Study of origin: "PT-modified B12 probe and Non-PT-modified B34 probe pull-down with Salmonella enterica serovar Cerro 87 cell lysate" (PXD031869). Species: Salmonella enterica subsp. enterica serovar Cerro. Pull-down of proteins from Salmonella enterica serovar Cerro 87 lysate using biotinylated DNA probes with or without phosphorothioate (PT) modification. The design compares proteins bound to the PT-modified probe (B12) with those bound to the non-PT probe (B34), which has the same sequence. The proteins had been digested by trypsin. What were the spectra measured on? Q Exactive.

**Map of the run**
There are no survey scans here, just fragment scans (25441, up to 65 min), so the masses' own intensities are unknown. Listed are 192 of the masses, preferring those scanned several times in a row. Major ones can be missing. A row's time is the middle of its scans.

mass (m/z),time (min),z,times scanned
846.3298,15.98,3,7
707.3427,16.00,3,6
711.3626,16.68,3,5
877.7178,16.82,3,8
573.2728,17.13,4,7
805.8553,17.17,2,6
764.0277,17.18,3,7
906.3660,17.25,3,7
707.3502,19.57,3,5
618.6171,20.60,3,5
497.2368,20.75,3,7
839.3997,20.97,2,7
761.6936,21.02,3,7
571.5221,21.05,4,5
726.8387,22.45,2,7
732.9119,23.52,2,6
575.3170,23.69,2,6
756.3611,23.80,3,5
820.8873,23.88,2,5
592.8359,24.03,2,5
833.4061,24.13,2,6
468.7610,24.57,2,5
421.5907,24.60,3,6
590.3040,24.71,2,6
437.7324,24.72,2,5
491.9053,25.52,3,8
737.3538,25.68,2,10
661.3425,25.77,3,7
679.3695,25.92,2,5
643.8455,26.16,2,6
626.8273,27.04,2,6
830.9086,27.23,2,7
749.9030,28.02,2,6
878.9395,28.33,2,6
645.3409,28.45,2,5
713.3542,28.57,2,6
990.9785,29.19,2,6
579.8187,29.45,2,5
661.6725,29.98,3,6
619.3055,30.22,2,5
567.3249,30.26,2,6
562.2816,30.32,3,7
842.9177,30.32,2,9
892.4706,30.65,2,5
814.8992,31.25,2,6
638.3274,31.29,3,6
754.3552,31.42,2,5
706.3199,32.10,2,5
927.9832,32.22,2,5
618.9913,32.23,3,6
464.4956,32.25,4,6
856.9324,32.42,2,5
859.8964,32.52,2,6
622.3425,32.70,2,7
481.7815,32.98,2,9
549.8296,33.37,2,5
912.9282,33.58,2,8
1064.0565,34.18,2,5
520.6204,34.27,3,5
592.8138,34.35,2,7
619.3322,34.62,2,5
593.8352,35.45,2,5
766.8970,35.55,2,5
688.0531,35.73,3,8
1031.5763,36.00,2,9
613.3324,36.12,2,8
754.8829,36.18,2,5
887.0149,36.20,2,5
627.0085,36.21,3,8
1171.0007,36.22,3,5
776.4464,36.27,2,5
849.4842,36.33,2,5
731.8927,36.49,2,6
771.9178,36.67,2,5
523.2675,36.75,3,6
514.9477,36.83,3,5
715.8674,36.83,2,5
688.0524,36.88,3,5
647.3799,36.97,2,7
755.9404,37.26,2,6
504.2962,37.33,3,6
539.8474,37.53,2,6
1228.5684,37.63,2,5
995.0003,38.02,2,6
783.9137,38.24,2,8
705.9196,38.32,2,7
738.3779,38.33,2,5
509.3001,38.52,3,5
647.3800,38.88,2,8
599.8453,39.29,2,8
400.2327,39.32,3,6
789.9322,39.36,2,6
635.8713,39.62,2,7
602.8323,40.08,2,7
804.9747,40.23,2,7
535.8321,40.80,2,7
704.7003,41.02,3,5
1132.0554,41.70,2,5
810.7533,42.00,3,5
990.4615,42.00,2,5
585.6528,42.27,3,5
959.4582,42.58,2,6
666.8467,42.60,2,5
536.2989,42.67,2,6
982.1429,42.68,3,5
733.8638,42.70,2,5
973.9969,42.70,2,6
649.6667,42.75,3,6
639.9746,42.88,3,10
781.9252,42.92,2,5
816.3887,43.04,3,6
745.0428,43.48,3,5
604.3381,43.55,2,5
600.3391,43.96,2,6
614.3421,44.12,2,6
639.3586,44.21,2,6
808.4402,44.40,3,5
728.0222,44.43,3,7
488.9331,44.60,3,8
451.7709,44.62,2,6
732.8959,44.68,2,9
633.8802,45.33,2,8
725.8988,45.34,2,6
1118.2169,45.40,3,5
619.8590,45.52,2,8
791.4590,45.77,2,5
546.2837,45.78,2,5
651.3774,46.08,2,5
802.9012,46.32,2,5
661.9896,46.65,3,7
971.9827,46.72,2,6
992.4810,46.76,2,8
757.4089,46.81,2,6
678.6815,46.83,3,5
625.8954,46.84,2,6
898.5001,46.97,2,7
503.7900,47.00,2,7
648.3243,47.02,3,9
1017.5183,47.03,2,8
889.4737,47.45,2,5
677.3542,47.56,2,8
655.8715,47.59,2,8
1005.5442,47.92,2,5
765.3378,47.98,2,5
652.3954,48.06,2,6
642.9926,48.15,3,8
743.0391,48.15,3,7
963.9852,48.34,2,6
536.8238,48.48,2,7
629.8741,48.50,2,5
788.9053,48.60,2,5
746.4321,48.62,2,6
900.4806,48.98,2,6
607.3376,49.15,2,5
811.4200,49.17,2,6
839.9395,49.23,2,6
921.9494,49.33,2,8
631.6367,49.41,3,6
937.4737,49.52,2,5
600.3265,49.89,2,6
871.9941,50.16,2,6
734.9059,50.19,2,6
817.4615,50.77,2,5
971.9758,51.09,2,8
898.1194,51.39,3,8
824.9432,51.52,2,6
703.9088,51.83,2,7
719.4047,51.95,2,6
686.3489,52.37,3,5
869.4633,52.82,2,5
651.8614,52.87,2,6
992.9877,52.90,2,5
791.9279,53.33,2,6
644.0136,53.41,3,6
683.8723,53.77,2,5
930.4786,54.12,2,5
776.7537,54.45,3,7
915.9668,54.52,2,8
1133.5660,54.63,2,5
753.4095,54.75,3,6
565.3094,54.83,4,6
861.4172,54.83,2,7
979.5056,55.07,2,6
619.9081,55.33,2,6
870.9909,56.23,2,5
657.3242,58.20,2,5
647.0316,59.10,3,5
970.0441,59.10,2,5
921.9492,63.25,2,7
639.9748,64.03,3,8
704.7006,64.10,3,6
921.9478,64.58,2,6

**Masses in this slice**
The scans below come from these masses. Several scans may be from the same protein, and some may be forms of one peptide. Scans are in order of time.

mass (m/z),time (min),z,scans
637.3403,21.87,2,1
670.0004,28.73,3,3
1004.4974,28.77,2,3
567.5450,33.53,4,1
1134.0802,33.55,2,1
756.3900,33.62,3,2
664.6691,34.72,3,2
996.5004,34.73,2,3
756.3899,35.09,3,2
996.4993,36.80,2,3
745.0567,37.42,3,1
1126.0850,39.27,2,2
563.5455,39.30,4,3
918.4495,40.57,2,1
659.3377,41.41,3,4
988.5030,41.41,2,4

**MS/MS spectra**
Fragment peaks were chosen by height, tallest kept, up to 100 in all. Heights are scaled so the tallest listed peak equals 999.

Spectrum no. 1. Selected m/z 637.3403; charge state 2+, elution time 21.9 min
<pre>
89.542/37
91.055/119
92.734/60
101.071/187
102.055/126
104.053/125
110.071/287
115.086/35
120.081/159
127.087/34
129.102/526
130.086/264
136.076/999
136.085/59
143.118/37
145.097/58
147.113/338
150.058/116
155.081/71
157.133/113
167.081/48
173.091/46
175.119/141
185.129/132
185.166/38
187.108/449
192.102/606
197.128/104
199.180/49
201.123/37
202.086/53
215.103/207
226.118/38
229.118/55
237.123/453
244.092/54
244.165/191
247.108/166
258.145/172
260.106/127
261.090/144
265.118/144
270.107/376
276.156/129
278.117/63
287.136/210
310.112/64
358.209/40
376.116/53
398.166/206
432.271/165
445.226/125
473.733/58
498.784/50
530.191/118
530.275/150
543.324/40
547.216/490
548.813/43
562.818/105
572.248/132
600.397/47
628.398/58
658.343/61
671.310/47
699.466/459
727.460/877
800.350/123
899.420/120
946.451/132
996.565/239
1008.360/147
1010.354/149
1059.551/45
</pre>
Putative peptide: FKRPVVPGDQM
Confidence in the match: near certain, 99%
Source protein: 3-hydroxyacyl-[acyl-carrier-protein] dehydratase FabZ (fabZ, P0A1H9)
Matched peaks: 727.460 [b6] | 547.216 [y5] | 699.466 [a6] | 270.107 [internal PGD] | 996.565 [b9] | 398.166 [internal PGDQ] | 101.071 [imm(Q)] | 432.271 [b3] | 120.081 [imm(F)] | 261.090 [y2-NH3] | 260.106 [y2-H2O] | 104.053 [imm(M)] | 530.191 [y5-NH3] | 150.058 [y1] | 562.818 [b10++] | 278.117 [y2] | 628.398 [b5] | 376.116 [y3-NH3] | 498.784 [b9++] | 600.397 [a5]

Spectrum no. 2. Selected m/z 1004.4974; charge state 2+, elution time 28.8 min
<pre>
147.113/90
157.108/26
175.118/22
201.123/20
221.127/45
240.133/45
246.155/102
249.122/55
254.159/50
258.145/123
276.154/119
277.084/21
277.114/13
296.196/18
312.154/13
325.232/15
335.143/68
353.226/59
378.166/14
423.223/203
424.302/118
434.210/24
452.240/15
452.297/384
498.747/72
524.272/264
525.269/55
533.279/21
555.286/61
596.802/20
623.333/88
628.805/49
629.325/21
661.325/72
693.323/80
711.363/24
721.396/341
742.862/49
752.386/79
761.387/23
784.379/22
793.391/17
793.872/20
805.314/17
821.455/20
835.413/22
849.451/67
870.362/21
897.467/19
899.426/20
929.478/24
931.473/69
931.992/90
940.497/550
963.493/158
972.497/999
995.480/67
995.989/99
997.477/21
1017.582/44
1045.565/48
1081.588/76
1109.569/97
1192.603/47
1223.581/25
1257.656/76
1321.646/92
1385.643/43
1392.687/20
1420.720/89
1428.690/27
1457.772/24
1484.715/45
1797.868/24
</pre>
Putative peptide: RPVVPGDQM[Oxidation]IM[Oxidation]EVTFEK
Confidence in the match: near certain, 99%
Source protein: 3-hydroxyacyl-[acyl-carrier-protein] dehydratase FabZ (fabZ, P0A1H9)
Matched peaks: 972.497 [precursor-CH4SO++] | 452.297 [b4] | 721.396 [b7] | 524.272 [y4] | 423.223 [y3] | 258.145 [y2-H2O] | 276.154 [y2] | 424.302 [a4] | 995.989 [precursor-NH3++] | 1109.569 [b10] | 1321.646 [b12-CH4SO] | 147.113 [y1] | 1420.720 [b13-CH4SO] | 623.333 [y5] | 693.323 [b12++] | 752.386 [y6] | 498.747 [b9++] | 849.451 [b8] | 995.480 [precursor-H2O++] | 555.286 [b10++] | 353.226 [b3] | 249.122 [internal TF] | 254.159 [b2] | 742.862 [b13++] | 628.805 [b11++] | 1192.603 [b11-CH4SO] | 1484.715 [b13] | 221.127 [internal TF-CO] | 1385.643 [b12] | 1797.868 [b16-CH4SO] | 835.413 [y7-CH4SO] | 784.379 [b14-H2O++] | 277.084 [internal M[Oxidation]E] | 899.426 [y7] | 201.123 [internal VT] | 821.455 [a8] | 296.196 [internal PVV] | 793.391 [b14++] | 325.232 [a3] | 378.166 [internal TFE] | 277.114 [internal FE]

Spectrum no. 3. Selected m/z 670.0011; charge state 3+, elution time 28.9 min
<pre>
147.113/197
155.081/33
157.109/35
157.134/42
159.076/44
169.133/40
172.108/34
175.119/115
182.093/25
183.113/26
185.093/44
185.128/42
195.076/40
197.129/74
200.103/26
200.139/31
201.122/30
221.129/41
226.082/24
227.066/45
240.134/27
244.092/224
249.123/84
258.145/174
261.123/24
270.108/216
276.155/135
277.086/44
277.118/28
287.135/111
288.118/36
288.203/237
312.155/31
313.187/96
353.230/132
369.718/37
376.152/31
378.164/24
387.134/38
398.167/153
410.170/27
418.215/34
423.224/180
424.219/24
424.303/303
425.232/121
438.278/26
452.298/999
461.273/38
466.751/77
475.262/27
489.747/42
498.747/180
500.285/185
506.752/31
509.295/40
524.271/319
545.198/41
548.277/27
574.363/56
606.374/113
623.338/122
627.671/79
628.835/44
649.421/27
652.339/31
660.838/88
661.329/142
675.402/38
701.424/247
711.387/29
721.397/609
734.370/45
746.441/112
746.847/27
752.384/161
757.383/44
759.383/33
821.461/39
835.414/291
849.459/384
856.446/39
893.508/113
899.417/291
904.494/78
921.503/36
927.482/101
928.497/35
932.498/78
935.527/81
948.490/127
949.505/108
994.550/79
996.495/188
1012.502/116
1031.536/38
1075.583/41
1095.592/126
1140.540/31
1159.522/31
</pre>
The same neutral mass as scan 2, in a different charge state and at about the same time. The peaks in common include scan 2's b9++, y1, y2, y3, y4, y5, y6 and y7.
Putative peptide: RPVVPGDQM[Oxidation]IM[Oxidation]EVTFEK
Confidence in the match: near certain, 99%
Source protein: 3-hydroxyacyl-[acyl-carrier-protein] dehydratase FabZ (fabZ, P0A1H9)
Matched peaks: 452.298 [b4] | 721.397 [b7] | 849.459 [b8] | 524.271 [y4] | 424.303 [a4] | 835.414 [y7-CH4SO] | 899.417 [y7] | 244.092 [internal DQ] | 270.108 [internal PGD] | 147.113 [y1] | 996.495 [b9] | 423.224 [y3] | 498.747 [b9++] | 258.145 [y2-H2O] | 752.384 [y6] | 398.167 [internal PGDQ] | 276.155 [y2] | 353.230 [b3] | 623.338 [y5] | 425.232 [b8++] | 1012.502 [y8] | 606.374 [b6] | 249.123 [internal TF] | 932.498 [b9-CH4SO] | 197.129 [internal PV] | 734.370 [y6-H2O] | 277.086 [internal M[Oxidation]E] | 489.747 [b9-H2O++] | 221.129 [internal TF-CO] | 545.198 [internal PGDQM[Oxidation]] | 169.133 [internal PV-CO] | 821.461 [a8] | 155.081 [internal PG] | 1159.522 [y9] | 376.152 [internal M[Oxidation]EV] | 506.752 [y8++] | 201.122 [internal VT] | 277.118 [internal FE] | 183.113 [internal VT-H2O] | 378.164 [internal TFE]

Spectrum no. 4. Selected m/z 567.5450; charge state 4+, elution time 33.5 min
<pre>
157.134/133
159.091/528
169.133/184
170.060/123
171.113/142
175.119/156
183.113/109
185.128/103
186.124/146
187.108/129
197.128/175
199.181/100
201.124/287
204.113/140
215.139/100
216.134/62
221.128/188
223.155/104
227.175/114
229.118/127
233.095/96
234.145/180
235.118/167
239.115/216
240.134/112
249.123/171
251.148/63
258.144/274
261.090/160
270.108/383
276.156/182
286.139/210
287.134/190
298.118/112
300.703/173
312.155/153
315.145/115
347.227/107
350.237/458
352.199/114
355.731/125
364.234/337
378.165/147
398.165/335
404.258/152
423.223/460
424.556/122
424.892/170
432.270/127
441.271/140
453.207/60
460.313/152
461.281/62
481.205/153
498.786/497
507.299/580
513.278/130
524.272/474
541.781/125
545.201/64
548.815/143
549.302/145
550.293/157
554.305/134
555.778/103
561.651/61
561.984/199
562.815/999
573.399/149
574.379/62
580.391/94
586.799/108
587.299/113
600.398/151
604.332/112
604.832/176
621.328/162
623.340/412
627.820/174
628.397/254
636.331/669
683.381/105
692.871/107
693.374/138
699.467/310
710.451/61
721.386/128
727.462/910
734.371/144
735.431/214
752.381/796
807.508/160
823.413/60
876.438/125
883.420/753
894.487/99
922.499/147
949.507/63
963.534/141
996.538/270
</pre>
Compared with scan 3, this peptide measures about 259.17 Da heavier. Recurring here: that scan's y2, y3, y4, y5 and y6.
Putative peptide: FKRPVVPGDQM[Oxidation]IMEVTFEK
Confidence in the match: near certain, 99%
Source protein: 3-hydroxyacyl-[acyl-carrier-protein] dehydratase FabZ (fabZ, P0A1H9)
Matched peaks: 562.815 [b10++] | 727.462 [b6] | 752.381 [y6] | 883.420 [y7] | 636.331 [b11++] | 498.786 [b9++] | 524.272 [y4] | 423.223 [y3] | 623.340 [y5] | 270.108 [internal PGD] | 364.234 [b6++] | 398.165 [internal PGDQ] | 699.467 [a6] | 258.144 [y2-H2O] | 628.397 [b5] | 276.156 [y2] | 627.820 [b11-NH3++] | 424.892 [b11+++ isotope] | 600.398 [a5] | 378.165 [internal TFE] | 734.371 [y6-H2O] | 441.271 [b8++] | 693.374 [b12++ isotope] | 554.305 [b10-NH3++] | 432.270 [b3] | 424.556 [b11+++] | 692.871 [b12++] | 545.201 [internal PGDQM[Oxidation]]

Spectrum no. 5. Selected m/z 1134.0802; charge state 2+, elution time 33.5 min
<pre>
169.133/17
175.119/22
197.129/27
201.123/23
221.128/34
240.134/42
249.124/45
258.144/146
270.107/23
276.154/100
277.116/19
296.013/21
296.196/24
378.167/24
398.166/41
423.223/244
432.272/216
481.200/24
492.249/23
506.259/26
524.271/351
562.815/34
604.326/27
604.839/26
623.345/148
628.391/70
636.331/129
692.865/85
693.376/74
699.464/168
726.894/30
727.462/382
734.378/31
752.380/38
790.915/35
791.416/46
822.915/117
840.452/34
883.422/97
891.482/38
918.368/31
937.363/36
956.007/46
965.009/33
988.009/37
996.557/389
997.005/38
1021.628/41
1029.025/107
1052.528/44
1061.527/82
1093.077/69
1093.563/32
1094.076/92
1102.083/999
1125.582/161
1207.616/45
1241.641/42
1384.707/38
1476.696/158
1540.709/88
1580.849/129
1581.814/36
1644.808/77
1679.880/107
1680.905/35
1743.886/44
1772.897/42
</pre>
The same neutral mass as scan 4, at another charge and at about the same time. Recurring here: scan 4's b11++, b12++, y2, y3, y4, y5, y6 and y7.
Putative peptide: FKRPVVPGDQM[Oxidation]IMEVTFEK
Confidence in the match: near certain, 99%
Source protein: 3-hydroxyacyl-[acyl-carrier-protein] dehydratase FabZ (fabZ, P0A1H9)
Matched peaks: 1102.083 [precursor-CH4SO++] | 996.557 [b9] | 727.462 [b6] | 524.271 [y4] | 423.223 [y3] | 432.272 [b3] | 699.464 [a6] | 1125.582 [precursor-NH3++] | 1476.696 [y13-CH4SO] | 623.345 [y5] | 258.144 [y2-H2O] | 636.331 [b11++] | 822.915 [b14++] | 276.154 [y2] | 883.422 [y7] | 1540.709 [y13] | 692.865 [b12++] | 1644.808 [b14] | 628.391 [b5] | 249.124 [internal TF] | 1052.528 [b18-NH3++] | 1743.886 [b15] | 398.166 [internal PGDQ] | 752.380 [y6] | 562.815 [b10++] | 221.128 [internal TF-CO] | 734.378 [y6-H2O] | 197.129 [internal PV] | 506.259 [y4-H2O] | 296.196 [internal PVV] | 378.167 [internal TFE] | 201.123 [internal VT] | 270.107 [internal PGD] | 277.116 [internal FE] | 169.133 [internal PV-CO]

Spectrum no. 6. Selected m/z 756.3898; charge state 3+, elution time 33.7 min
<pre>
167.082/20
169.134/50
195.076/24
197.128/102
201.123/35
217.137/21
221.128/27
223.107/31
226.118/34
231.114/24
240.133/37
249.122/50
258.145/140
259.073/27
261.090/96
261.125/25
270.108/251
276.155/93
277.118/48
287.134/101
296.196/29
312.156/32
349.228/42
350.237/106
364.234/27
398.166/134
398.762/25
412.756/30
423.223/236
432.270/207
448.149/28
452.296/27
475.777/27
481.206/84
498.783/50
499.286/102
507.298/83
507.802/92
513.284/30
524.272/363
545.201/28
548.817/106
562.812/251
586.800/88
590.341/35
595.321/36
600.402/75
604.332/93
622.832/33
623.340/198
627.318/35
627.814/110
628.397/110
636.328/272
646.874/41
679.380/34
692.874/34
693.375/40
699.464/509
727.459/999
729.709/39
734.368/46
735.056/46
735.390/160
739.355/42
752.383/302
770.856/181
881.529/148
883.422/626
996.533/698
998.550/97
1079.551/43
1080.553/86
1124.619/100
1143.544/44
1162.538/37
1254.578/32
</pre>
The same neutral mass as scan 5, at another charge and at about the same time. The peaks in common include that scan's b11++, b12++, y2, y3, y4, y5, y6 and y7.
Putative peptide: FKRPVVPGDQM[Oxidation]IMEVTFEK
Confidence in the match: near certain, 99%
Source protein: 3-hydroxyacyl-[acyl-carrier-protein] dehydratase FabZ (fabZ, P0A1H9)
Matched peaks: 727.459 [b6] | 883.422 [y7] | 699.464 [a6] | 524.272 [y4] | 752.383 [y6] | 636.328 [b11++] | 270.108 [internal PGD] | 562.812 [b10++] | 423.223 [y3] | 432.270 [b3] | 623.340 [y5] | 770.856 [y13++] | 881.529 [b8] | 258.145 [y2-H2O] | 398.166 [internal PGDQ] | 627.814 [b11-NH3++] | 628.397 [b5] | 197.128 [internal PV] | 1124.619 [b10] | 261.090 [internal ME] | 276.155 [y2] | 169.134 [internal PV-CO] | 498.783 [b9++] | 249.122 [internal TF] | 277.118 [internal FE] | 735.056 [precursor-CH4SO+++] | 734.368 [y6-H2O] | 1143.544 [y9] | 1079.551 [y9-CH4SO] | 693.375 [b12++ isotope] | 627.318 [b11-H2O++] | 201.123 [internal VT] | 692.874 [b12++] | 1254.578 [y10-NH3] | 412.756 [b7++] | 296.196 [internal PVV] | 448.149 [internal GDQM[Oxidation]] | 545.201 [internal PGDQM[Oxidation]] | 452.296 [internal RPVV] | 221.128 [internal TF-CO] | 364.234 [b6++] | 261.125 [internal M[Oxidation]I] | 231.114 [internal TF-H2O]

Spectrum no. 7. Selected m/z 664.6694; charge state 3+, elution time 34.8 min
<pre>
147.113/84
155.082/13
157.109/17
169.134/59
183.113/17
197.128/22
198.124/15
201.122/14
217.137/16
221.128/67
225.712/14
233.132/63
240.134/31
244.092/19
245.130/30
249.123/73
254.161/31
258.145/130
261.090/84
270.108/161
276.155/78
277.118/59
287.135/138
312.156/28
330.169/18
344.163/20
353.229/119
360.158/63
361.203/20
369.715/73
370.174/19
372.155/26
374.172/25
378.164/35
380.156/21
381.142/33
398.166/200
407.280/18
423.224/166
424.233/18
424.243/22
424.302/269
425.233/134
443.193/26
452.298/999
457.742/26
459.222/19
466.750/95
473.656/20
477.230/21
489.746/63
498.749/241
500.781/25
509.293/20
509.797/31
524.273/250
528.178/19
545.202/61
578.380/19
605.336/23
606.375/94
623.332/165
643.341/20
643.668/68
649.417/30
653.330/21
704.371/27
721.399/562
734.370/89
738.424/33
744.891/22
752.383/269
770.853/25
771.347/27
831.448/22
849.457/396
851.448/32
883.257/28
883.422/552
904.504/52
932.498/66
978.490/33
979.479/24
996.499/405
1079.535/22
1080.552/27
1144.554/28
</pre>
Relative to scan 2, the neutral mass is about 15.99 Da lighter. Shared peaks include scan 2's b8, b9++, y1, y2, y3, y4, y5 and y6. Moved by the same mass: scan 2's y7 to 883.422.
Putative peptide: RPVVPGDQM[Oxidation]IMEVTFEK
Confidence in the match: near certain, 99%
Source protein: 3-hydroxyacyl-[acyl-carrier-protein] dehydratase FabZ (fabZ, P0A1H9)
Matched peaks: 452.298 [b4] | 721.399 [b7] | 883.422 [y7] | 996.499 [b9] | 849.457 [b8] | 424.302 [a4] | 752.383 [y6] | 524.273 [y4] | 498.749 [b9++] | 398.166 [internal PGDQ] | 423.224 [y3] | 623.332 [y5] | 270.108 [internal PGD] | 425.233 [b8++] | 258.145 [y2-H2O] | 353.229 [b3] | 606.375 [b6] | 734.370 [y6-H2O] | 147.113 [y1] | 261.090 [internal ME] | 276.155 [y2] | 249.123 [internal TF] | 221.128 [internal TF-CO] | 932.498 [b9-CH4SO] | 360.158 [internal MEV] | 489.746 [b9-H2O++] | 545.202 [internal PGDQM[Oxidation]] | 169.134 [internal PV-CO] | 277.118 [internal FE] | 378.164 [internal TFE] | 978.490 [b9-H2O] | 254.161 [b2] | 245.130 [internal IM] | 704.371 [b7-NH3] | 374.172 [internal IME] | 770.853 [y13++] | 605.336 [y5-H2O] | 197.128 [internal PV] | 831.448 [b8-H2O] | 361.203 [b7++] | 643.341 [precursor-CH4SO+++] | 244.092 [internal DQ] | 578.380 [a6] | 183.113 [internal VT-H2O] | 217.137 [internal IM-CO] | 201.122 [internal VT] | 155.082 [internal PG]

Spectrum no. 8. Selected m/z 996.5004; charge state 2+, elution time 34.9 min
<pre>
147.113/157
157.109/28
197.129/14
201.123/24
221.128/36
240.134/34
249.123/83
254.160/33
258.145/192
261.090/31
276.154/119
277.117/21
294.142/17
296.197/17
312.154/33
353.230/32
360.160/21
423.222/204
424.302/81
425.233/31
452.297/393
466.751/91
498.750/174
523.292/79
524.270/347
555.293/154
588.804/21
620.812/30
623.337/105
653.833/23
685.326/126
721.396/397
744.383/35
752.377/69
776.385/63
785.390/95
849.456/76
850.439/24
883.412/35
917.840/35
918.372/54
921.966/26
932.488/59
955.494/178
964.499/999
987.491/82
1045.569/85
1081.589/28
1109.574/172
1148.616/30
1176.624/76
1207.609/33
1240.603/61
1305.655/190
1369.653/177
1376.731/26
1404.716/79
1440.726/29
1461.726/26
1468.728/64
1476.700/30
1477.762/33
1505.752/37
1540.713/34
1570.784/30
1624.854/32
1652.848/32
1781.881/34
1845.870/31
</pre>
The same neutral mass as scan 7, at another charge and at about the same time. Shared peaks include that scan's b9++, y1, y2, y3, y4, y5, y6 and y7.
Putative peptide: RPVVPGDQM[Oxidation]IMEVTFEK
Confidence in the match: near certain, 99%
Source protein: 3-hydroxyacyl-[acyl-carrier-protein] dehydratase FabZ (fabZ, P0A1H9)
Matched peaks: 964.499 [precursor-CH4SO++] | 721.396 [b7] | 452.297 [b4] | 524.270 [y4] | 423.222 [y3] | 258.145 [y2-H2O] | 1305.655 [b12-CH4SO] | 1369.653 [b12] | 498.750 [b9++] | 1109.574 [b10] | 147.113 [y1] | 555.293 [b10++] | 685.326 [b12++] | 276.154 [y2] | 623.337 [y5] | 785.390 [b14++] | 1045.569 [b10-CH4SO] | 249.123 [internal TF] | 987.491 [precursor-H2O++] | 424.302 [a4] | 1176.624 [b11-CH4SO] | 849.456 [b8] | 752.377 [y6] | 1468.728 [b13] | 776.385 [b14-H2O++] | 1240.603 [b11] | 932.488 [b9-CH4SO] | 221.128 [internal TF-CO] | 883.412 [y7] | 1781.881 [b16-CH4SO] | 1540.713 [y13] | 254.160 [b2] | 353.230 [b3] | 1652.848 [b15-CH4SO] | 425.233 [b8++] | 1845.870 [b16] | 261.090 [internal ME] | 1476.700 [y13-CH4SO] | 620.812 [b11++] | 1440.726 [a13] | 201.123 [internal VT] | 277.117 [internal FE] | 360.160 [internal MEV] | 296.197 [internal PVV] | 197.129 [internal PV]

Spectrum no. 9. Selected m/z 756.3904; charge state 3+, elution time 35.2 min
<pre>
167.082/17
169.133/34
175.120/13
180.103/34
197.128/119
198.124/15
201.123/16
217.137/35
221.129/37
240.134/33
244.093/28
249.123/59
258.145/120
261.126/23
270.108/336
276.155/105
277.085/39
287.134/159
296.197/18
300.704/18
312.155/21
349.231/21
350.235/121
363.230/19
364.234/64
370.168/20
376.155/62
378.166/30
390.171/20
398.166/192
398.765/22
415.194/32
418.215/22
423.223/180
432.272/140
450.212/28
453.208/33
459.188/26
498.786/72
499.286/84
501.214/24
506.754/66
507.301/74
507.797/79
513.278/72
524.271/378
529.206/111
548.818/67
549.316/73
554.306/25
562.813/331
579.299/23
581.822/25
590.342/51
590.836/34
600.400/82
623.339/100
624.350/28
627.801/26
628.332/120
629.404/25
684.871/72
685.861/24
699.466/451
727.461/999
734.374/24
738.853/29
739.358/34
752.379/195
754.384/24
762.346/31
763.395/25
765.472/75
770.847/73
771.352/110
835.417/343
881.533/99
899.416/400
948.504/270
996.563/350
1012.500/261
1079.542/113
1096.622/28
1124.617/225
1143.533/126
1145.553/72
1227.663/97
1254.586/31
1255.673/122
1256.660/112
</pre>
Same neutral mass as scan 4, at another charge, but 2 min later. A modification may sit on another residue here, which would move the fragments between the two sites. Shared peaks include that scan's b6++, b9++, b10++, y2, y3, y4, y5 and y6.
Putative peptide: FKRPVVPGDQMIM[Oxidation]EVTFEK
Confidence in the match: near certain, 99%
Source protein: 3-hydroxyacyl-[acyl-carrier-protein] dehydratase FabZ (fabZ, P0A1H9)
Matched peaks: 727.461 [b6] | 699.466 [a6] | 899.416 [y7] | 524.271 [y4] | 996.563 [b9] | 835.417 [y7-CH4SO] | 270.108 [internal PGD] | 562.813 [b10++] | 948.504 [y8-CH4SO] | 1012.500 [y8] | 1124.617 [b10] | 752.379 [y6] | 398.166 [internal PGDQ] | 423.223 [y3] | 432.272 [b3] | 1143.533 [y9] | 628.332 [b11++] | 258.145 [y2-H2O] | 197.128 [internal PV] | 1079.542 [y9-CH4SO] | 529.206 [internal PGDQM] | 771.352 [y13++ isotope] | 276.155 [y2] | 623.339 [y5] | 881.533 [b8] | 499.286 [b9++ isotope] | 770.847 [y13++] | 684.871 [b12++] | 498.786 [b9++] | 506.754 [y8++] | 364.234 [b6++] | 376.155 [internal M[Oxidation]EV] | 249.123 [internal TF] | 277.085 [internal M[Oxidation]E] | 221.129 [internal TF-CO] | 169.133 [internal PV-CO] | 739.358 [y13-CH4SO++ isotope] | 762.346 [y13-NH3++] | 378.166 [internal TFE] | 738.853 [y13-CH4SO++] | 244.093 [internal DQ] | 450.212 [y7++] | 1096.622 [a10] | 554.306 [b10-NH3++] | 734.374 [y6-H2O] | 261.126 [internal IM[Oxidation]] | 418.215 [y7-CH4SO++] | 390.171 [internal IM[Oxidation]E] | 296.197 [internal PVV] | 201.123 [internal VT]

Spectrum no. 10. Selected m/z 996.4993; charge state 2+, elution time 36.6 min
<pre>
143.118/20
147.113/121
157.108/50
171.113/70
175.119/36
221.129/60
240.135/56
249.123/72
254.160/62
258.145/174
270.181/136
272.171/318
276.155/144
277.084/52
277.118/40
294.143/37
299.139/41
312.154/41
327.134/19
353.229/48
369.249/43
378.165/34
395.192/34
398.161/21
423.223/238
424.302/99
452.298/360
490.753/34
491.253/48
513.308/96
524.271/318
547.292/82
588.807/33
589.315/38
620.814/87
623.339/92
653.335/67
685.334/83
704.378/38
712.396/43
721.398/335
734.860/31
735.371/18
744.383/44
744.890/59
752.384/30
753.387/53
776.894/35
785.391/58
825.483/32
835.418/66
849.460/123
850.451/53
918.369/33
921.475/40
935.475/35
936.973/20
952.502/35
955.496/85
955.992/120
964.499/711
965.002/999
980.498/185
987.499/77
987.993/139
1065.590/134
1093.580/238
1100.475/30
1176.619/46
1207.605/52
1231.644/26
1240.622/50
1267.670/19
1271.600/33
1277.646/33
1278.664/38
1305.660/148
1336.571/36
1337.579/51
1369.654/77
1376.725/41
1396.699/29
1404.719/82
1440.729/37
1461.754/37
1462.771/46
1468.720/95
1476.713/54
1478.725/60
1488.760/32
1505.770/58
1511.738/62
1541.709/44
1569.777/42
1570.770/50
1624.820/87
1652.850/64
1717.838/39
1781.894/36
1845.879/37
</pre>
The same precursor as scan 8, but 2 min later. A modification may sit on another residue here, which would move the fragments between the two sites. The peaks in common include scan 8's b14++, b16, y1, y2, y3, y4, y5 and y6.
Putative peptide: RPVVPGDQMIM[Oxidation]EVTFEK
Confidence in the match: near certain, 99%
Source protein: 3-hydroxyacyl-[acyl-carrier-protein] dehydratase FabZ (fabZ, P0A1H9)
Matched peaks: 965.002 [precursor-CH4SO++ isotope] | 964.499 [precursor-CH4SO++] | 452.298 [b4] | 721.398 [b7] | 524.271 [y4] | 423.223 [y3] | 1093.580 [b10] | 980.498 [b9] | 258.145 [y2-H2O] | 1305.660 [b12-CH4SO] | 276.155 [y2] | 987.993 [precursor-NH3++] | 1065.590 [a10] | 849.460 [b8] | 147.113 [y1] | 424.302 [a4] | 1468.720 [b13] | 623.339 [y5] | 620.814 [b11++] | 685.334 [b12++] | 547.292 [b10++] | 1369.654 [b12] | 987.499 [precursor-H2O++] | 835.418 [y7-CH4SO] | 1652.850 [b15-CH4SO] | 254.160 [b2] | 1505.770 [b14-CH4SO] | 785.391 [b14++] | 1207.605 [y10-CH4SO] | 1240.622 [b11] | 1570.770 [b14 isotope] | 353.229 [b3] | 1176.619 [b11-CH4SO] | 1569.777 [b14] | 704.378 [b7-NH3] | 1440.729 [a13] | 1845.879 [b16] | 1781.894 [b16-CH4SO] | 952.502 [a9] | 490.753 [b9++] | 378.165 [internal TFE] | 1271.600 [y10] | 734.860 [b13++] | 752.384 [y6]

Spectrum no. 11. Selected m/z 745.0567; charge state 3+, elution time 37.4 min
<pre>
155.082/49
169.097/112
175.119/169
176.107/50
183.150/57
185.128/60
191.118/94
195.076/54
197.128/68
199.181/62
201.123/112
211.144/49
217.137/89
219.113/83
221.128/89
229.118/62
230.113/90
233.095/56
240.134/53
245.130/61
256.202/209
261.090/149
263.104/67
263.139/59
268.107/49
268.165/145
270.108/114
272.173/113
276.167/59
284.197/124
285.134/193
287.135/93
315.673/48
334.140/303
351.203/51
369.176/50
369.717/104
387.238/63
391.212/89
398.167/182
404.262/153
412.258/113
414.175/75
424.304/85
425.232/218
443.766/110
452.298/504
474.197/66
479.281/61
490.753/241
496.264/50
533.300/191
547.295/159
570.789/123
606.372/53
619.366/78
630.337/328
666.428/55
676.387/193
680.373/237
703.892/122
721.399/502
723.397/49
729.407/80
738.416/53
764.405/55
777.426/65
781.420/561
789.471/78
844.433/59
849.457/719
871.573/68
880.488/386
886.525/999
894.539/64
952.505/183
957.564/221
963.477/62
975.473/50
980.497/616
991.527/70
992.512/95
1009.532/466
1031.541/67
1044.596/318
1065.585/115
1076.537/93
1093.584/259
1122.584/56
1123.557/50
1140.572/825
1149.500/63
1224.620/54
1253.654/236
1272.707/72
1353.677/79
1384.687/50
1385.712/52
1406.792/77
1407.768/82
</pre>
Compared with scan 3, the neutral mass is about 225.17 Da heavier. Recurring here: scan 3's b4, b6, b7, b8 and b8++. Moved by the same mass: scan 3's y9 to 1384.687 (y11 here).
Putative peptide: RPVVPGDQMIMEVTFEKTR
Confidence in the match: near certain, 99%
Source protein: 3-hydroxyacyl-[acyl-carrier-protein] dehydratase FabZ (fabZ, P0A1H9)
Matched peaks: 1140.572 [y9] | 849.457 [b8] | 980.497 [b9] | 781.420 [y6] | 452.298 [b4] | 721.399 [b7] | 1009.532 [y8] | 880.488 [y7] | 1093.584 [b10] | 490.753 [b9++] | 680.373 [y5] | 1253.654 [y10] | 425.232 [b8++] | 533.300 [y4] | 952.505 [a9] | 398.167 [internal PGDQ] | 175.119 [y1] | 547.295 [b10++] | 404.262 [y3] | 261.090 [internal ME] | 570.789 [y9++] | 1065.585 [a10] | 270.108 [internal PGD] | 201.123 [internal VT] | 992.512 [y8-NH3] | 217.137 [internal MI-CO] | 391.212 [y6++] | 424.304 [a4] | 1353.677 [b12] | 991.527 [y8-H2O] | 197.128 [internal PV] | 387.238 [y3-NH3] | 229.118 [internal EV] | 963.477 [b9-NH3] | 245.130 [internal MI] | 276.167 [y2] | 233.095 [internal ME-CO] | 1224.620 [b11] | 606.372 [b6] | 496.264 [y8-H2O++] | 369.176 [internal VPGD] | 1384.687 [y11] | 155.082 [internal PG]
Apparently also in the isolation window: FHEAQDGFAIHGINHAGVTMDVPAMVGR/4 at m/z 745.11, with 285.134 [b2] | 414.175 [b3] | 630.337 [y6] | 729.407 [y7] | 844.433 [y8] | 975.473 [y9]

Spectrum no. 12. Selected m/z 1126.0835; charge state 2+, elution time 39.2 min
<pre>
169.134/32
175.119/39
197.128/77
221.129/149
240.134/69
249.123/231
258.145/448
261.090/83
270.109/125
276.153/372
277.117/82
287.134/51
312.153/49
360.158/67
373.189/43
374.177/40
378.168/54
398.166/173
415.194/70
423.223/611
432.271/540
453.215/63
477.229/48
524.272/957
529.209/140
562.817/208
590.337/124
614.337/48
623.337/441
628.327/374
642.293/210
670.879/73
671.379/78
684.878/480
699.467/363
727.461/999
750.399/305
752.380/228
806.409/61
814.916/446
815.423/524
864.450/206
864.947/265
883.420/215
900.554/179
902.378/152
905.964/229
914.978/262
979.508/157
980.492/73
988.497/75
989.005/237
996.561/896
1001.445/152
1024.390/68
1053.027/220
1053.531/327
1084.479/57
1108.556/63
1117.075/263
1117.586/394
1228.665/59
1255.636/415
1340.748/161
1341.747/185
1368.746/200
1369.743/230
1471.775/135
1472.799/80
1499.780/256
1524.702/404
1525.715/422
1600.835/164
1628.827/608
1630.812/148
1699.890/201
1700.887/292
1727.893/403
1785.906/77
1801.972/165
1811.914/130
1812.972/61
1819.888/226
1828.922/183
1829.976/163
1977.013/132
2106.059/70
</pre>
Relative to scan 5, the neutral mass is about 15.99 Da lighter. Recurring here: scan 5's b9, b10++, y2, y3, y4, y5, y6 and y7. Shifted by that mass, divided by the ion's charge: scan 5's b11++ to 628.327, b12++ to 684.878, b14 to 1628.827, b14++ to 814.916, b15 to 1727.893.
Putative peptide: FKRPVVPGDQMIMEVTFEK
Confidence in the match: near certain, 99%
Source protein: 3-hydroxyacyl-[acyl-carrier-protein] dehydratase FabZ (fabZ, P0A1H9)
Matched peaks: 727.461 [b6] | 524.272 [y4] | 996.561 [b9] | 423.223 [y3] | 1628.827 [b14] | 432.271 [b3] | 815.423 [b14++ isotope] | 684.878 [b12++] | 258.145 [y2-H2O] | 814.916 [b14++] | 623.337 [y5] | 1525.715 [y13 isotope] | 1524.702 [y13] | 1727.893 [b15] | 1117.586 [precursor-H2O++ isotope] | 628.327 [b11++] | 276.153 [y2] | 699.467 [a6] | 1053.531 [b18++ isotope] | 750.399 [b13++] | 1700.887 [a15 isotope] | 864.947 [b15++ isotope] | 1117.075 [precursor-H2O++] | 914.978 [b16++] | 1499.780 [b13] | 249.123 [internal TF] | 1369.743 [b12 isotope] | 905.964 [b16-H2O++] | 752.380 [y6] | 1819.888 [y16] | 1053.027 [b18++] | 883.420 [y7] | 642.293 [internal PGDQMI] | 562.817 [b10++] | 864.450 [b15++] | 1699.890 [a15] | 1368.746 [b12] | 1341.747 [a12 isotope] | 1828.922 [b16] | 398.166 [internal PGDQ] | 1600.835 [a14] | 1340.748 [a12] | 979.508 [b17-H2O++] | 221.129 [internal TF-CO] | 529.209 [internal PGDQM] | 1811.914 [b16-NH3] | 270.109 [internal PGD] | 261.090 [internal ME] | 277.117 [internal FE] | 197.128 [internal PV] | 988.497 [b17++] | 360.158 [internal MEV] | 806.409 [b14-NH3++] | 378.168 [internal TFE] | 373.189 [internal QMI] | 374.177 [internal IME] | 169.134 [internal PV-CO]

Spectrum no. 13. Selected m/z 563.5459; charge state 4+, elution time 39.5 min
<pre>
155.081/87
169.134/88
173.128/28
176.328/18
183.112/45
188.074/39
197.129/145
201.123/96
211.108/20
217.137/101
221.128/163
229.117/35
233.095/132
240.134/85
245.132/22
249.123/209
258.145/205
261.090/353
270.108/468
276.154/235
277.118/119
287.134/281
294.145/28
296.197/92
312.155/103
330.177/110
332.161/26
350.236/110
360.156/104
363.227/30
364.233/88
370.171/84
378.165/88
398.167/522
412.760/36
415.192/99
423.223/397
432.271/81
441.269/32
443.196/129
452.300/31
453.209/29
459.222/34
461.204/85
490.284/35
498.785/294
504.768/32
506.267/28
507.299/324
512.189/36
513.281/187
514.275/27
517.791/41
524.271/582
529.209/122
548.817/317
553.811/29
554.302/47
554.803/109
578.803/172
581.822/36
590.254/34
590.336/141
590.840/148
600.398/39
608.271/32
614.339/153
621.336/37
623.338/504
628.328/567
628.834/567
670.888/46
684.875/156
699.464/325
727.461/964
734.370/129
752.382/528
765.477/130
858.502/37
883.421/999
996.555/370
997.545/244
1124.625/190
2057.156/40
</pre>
The same neutral mass as scan 12, at another charge and at about the same time. Recurring here: scan 12's b11++, b12++, y2, y3, y4, y5, y6 and y7.
Putative peptide: FKRPVVPGDQMIMEVTFEK
Confidence in the match: near certain, 99%
Source protein: 3-hydroxyacyl-[acyl-carrier-protein] dehydratase FabZ (fabZ, P0A1H9)
Matched peaks: 883.421 [y7] | 727.461 [b6] | 524.271 [y4] | 628.834 [b11++ isotope] | 628.328 [b11++] | 752.382 [y6] | 398.167 [internal PGDQ] | 623.338 [y5] | 270.108 [internal PGD] | 423.223 [y3] | 996.555 [b9] | 261.090 [internal ME] | 699.464 [a6] | 498.785 [b9++] | 276.154 [y2] | 249.123 [internal TF] | 258.145 [y2-H2O] | 1124.625 [b10] | 221.128 [internal TF-CO] | 684.875 [b12++] | 197.129 [internal PV] | 233.095 [internal ME-CO] | 734.370 [y6-H2O] | 529.209 [internal PGDQM] | 277.118 [internal FE] | 360.156 [internal MEV] | 217.137 [internal MI-CO] | 201.123 [internal VT] | 296.197 [internal PVV] | 169.134 [internal PV-CO] | 364.233 [b6++] | 378.165 [internal TFE] | 155.081 [internal PG] | 461.204 [internal MEVT] | 432.271 [b3] | 554.302 [b10-NH3++] | 183.112 [internal VT-H2O] | 412.760 [b7++] | 229.117 [internal EV] | 441.269 [b8++] | 452.300 [internal RPVV] | 553.811 [b10-H2O++] | 173.128 [internal VT-CO] | 245.132 [internal MI] | 211.108 [internal EV-H2O]

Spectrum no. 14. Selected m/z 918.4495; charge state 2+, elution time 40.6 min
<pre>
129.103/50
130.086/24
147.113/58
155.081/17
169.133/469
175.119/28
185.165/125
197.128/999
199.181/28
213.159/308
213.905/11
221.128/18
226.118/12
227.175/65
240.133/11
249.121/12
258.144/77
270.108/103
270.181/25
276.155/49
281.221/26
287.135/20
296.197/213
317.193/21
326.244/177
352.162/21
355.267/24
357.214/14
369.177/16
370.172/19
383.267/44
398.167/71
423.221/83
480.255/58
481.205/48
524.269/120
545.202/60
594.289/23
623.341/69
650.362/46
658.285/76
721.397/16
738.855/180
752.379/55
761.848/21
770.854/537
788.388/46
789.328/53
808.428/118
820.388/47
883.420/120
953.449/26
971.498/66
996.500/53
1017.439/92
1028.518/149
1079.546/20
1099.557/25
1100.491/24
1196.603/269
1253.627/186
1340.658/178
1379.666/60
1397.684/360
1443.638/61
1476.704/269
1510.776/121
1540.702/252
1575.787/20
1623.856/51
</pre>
Relative to scan 10, this peptide measures about 156.10 Da lighter. Shared peaks include scan 10's y1, y2, y3, y4, y5 and y6. Shifted by that mass: that scan's b3 to 197.128 (b2 here), b4 to 296.197 (b3 here).
Putative peptide: PVVPGDQM[Oxidation]IMEVTFEK
Confidence in the match: near certain, 99%
Source protein: 3-hydroxyacyl-[acyl-carrier-protein] dehydratase FabZ (fabZ, P0A1H9)
Matched peaks: 197.128 [b2] | 770.854 [y13++] | 169.133 [a2] | 1476.704 [y13-CH4SO] | 1540.702 [y13] | 296.197 [b3] | 738.855 [y13-CH4SO++] | 524.269 [y4] | 883.420 [y7] | 270.108 [internal PGD] | 423.221 [y3] | 258.144 [y2-H2O] | 658.285 [internal PGDQM[Oxidation]I] | 398.167 [internal PGDQ] | 623.341 [y5] | 1443.638 [y12] | 545.202 [internal PGDQM[Oxidation]] | 147.113 [y1] | 752.379 [y6] | 996.500 [y8] | 129.103 [y1-H2O] | 276.155 [y2] | 820.388 [y14++] | 788.388 [y14-CH4SO++] | 130.086 [y1-NH3] | 761.848 [y13-H2O++] | 1079.546 [y9-CH4SO] | 221.128 [internal TF-CO] | 155.081 [internal PG] | 369.177 [internal VPGD] | 249.121 [internal TF]

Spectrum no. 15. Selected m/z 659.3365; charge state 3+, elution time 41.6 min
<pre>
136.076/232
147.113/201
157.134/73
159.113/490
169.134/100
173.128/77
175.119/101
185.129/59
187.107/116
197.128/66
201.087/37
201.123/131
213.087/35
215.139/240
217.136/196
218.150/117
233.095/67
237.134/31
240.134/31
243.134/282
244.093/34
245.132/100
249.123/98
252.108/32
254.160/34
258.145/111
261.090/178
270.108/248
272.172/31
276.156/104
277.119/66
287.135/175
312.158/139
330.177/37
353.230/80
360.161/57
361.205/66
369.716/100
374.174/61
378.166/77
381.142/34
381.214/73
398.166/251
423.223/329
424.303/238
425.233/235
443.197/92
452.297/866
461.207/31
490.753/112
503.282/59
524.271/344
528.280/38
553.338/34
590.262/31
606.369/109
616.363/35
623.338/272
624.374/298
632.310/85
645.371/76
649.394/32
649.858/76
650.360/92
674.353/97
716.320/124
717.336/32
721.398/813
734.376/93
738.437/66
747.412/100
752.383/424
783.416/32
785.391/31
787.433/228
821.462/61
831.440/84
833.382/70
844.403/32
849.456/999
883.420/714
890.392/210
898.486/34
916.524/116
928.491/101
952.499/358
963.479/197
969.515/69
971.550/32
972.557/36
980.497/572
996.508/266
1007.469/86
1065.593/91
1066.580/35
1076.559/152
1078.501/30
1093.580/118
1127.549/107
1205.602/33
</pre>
Relative to scan 10, the neutral mass is about 16.00 Da lighter. Recurring here: that scan's b9++, b10, y1, y2, y3, y4, y5 and y6.
Putative peptide: RPVVPGDQMIMEVTFEK
Confidence in the match: near certain, 99%
Source protein: 3-hydroxyacyl-[acyl-carrier-protein] dehydratase FabZ (fabZ, P0A1H9)
Matched peaks: 849.456 [b8] | 452.297 [b4] | 721.398 [b7] | 883.420 [y7] | 980.497 [b9] | 752.383 [y6] | 952.499 [a9] | 524.271 [y4] | 423.223 [y3] | 623.338 [y5] | 996.508 [y8] | 398.166 [internal PGDQ] | 270.108 [internal PGD] | 424.303 [a4] | 425.233 [b8++] | 147.113 [y1] | 963.479 [b9-NH3] | 217.136 [internal MI-CO] | 261.090 [internal ME] | 1076.559 [b10-NH3] | 201.123 [internal VT] | 1093.580 [b10] | 490.753 [b9++] | 258.145 [y2-H2O] | 606.369 [b6] | 1127.549 [y9] | 276.156 [y2] | 245.132 [internal MI] | 169.134 [internal PV-CO] | 249.123 [internal TF] | 734.376 [y6-H2O] | 1065.593 [a10] | 831.440 [b8-H2O] | 353.230 [b3] | 173.128 [internal VT-CO] | 378.166 [internal TFE] | 233.095 [internal ME-CO] | 197.128 [internal PV] | 361.205 [b7++] | 277.119 [internal FE] | 821.462 [a8] | 374.174 [internal IME] | 360.161 [internal MEV] | 254.160 [b2] | 244.093 [internal DQ] | 461.207 [internal MEVT] | 237.134 [b2-NH3]

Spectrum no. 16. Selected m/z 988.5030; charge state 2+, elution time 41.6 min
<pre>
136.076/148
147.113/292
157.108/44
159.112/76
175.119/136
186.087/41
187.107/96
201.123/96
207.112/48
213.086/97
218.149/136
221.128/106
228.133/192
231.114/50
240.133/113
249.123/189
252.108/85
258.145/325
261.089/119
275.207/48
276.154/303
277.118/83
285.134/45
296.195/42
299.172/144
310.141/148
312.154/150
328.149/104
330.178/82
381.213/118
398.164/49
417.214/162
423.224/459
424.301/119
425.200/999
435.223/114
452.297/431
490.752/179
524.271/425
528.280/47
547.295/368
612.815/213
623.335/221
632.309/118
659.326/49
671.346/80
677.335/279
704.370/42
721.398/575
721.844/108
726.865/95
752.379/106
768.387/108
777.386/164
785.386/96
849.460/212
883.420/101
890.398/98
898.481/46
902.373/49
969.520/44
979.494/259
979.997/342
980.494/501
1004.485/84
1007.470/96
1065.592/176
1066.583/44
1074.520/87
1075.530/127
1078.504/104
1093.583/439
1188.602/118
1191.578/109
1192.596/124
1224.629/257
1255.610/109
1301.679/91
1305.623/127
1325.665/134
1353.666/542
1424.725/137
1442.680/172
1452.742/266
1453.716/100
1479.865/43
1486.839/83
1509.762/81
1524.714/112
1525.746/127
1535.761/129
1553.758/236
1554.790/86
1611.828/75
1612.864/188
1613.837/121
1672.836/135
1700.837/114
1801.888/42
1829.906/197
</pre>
The same neutral mass as scan 15, in a different charge state and at about the same time. The peaks in common include scan 15's b10, y1, y2, y3, y4, y5, y6 and y7.
Putative peptide: RPVVPGDQMIMEVTFEK
Confidence in the match: near certain, 99%
Source protein: 3-hydroxyacyl-[acyl-carrier-protein] dehydratase FabZ (fabZ, P0A1H9)
Matched peaks: 721.398 [b7] | 1353.666 [b12] | 980.494 [b9] | 423.224 [y3] | 1093.583 [b10] | 452.297 [b4] | 524.271 [y4] | 547.295 [b10++] | 979.997 [precursor-NH3++] | 258.145 [y2-H2O] | 276.154 [y2] | 147.113 [y1] | 677.335 [b12++] | 1452.742 [b13] | 979.494 [precursor-H2O++] | 1224.629 [b11] | 1553.758 [b14] | 623.335 [y5] | 612.815 [b11++] | 849.460 [b8] | 1829.906 [b16] | 249.123 [internal TF] | 490.752 [b9++] | 1065.592 [a10] | 777.386 [b14++] | 1325.665 [a12] | 1535.761 [b14-H2O] | 424.301 [a4] | 261.089 [internal ME] | 1700.837 [b15] | 1524.714 [y13] | 1255.610 [y10] | 768.387 [b14-H2O++] | 752.379 [y6] | 221.128 [internal TF-CO] | 883.420 [y7] | 201.123 [internal VT] | 726.865 [b13++] | 277.118 [internal FE] | 231.114 [internal TF-H2O] | 398.164 [internal PGDQ] | 704.370 [b7-NH3] | 296.195 [internal PVV] | 1801.888 [y16-H2O]

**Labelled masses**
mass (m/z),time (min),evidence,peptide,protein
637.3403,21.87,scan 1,FKRPVVPGDQM,fabZ
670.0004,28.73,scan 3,RPVVPGDQM[Oxidation]IM[Oxidation]EVTFEK,fabZ
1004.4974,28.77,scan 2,RPVVPGDQM[Oxidation]IM[Oxidation]EVTFEK,fabZ
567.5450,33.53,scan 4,FKRPVVPGDQM[Oxidation]IMEVTFEK,fabZ
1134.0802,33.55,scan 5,FKRPVVPGDQM[Oxidation]IMEVTFEK,fabZ
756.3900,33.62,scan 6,FKRPVVPGDQM[Oxidation]IMEVTFEK,fabZ
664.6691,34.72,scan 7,RPVVPGDQM[Oxidation]IMEVTFEK,fabZ
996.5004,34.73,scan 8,RPVVPGDQM[Oxidation]IMEVTFEK,fabZ
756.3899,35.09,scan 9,FKRPVVPGDQMIM[Oxidation]EVTFEK,fabZ
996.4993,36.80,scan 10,RPVVPGDQMIM[Oxidation]EVTFEK,fabZ
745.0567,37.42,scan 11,RPVVPGDQMIMEVTFEKTR,fabZ
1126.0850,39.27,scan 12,FKRPVVPGDQMIMEVTFEK,fabZ
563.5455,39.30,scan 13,FKRPVVPGDQMIMEVTFEK,fabZ
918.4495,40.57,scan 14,PVVPGDQM[Oxidation]IMEVTFEK,fabZ
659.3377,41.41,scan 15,RPVVPGDQMIMEVTFEK,fabZ
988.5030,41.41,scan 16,RPVVPGDQMIMEVTFEK,fabZ

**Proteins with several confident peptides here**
- Scans 1, 2, 3, 4, 5, 6, 7, 8, 9, 10, 11, 12, 13, 14, 15 and 16: 5 peptides of 3-hydroxyacyl-[acyl-carrier-protein] dehydratase FabZ (fabZ, P0A1H9). These scans cover residues 101-121 of its 151 residues.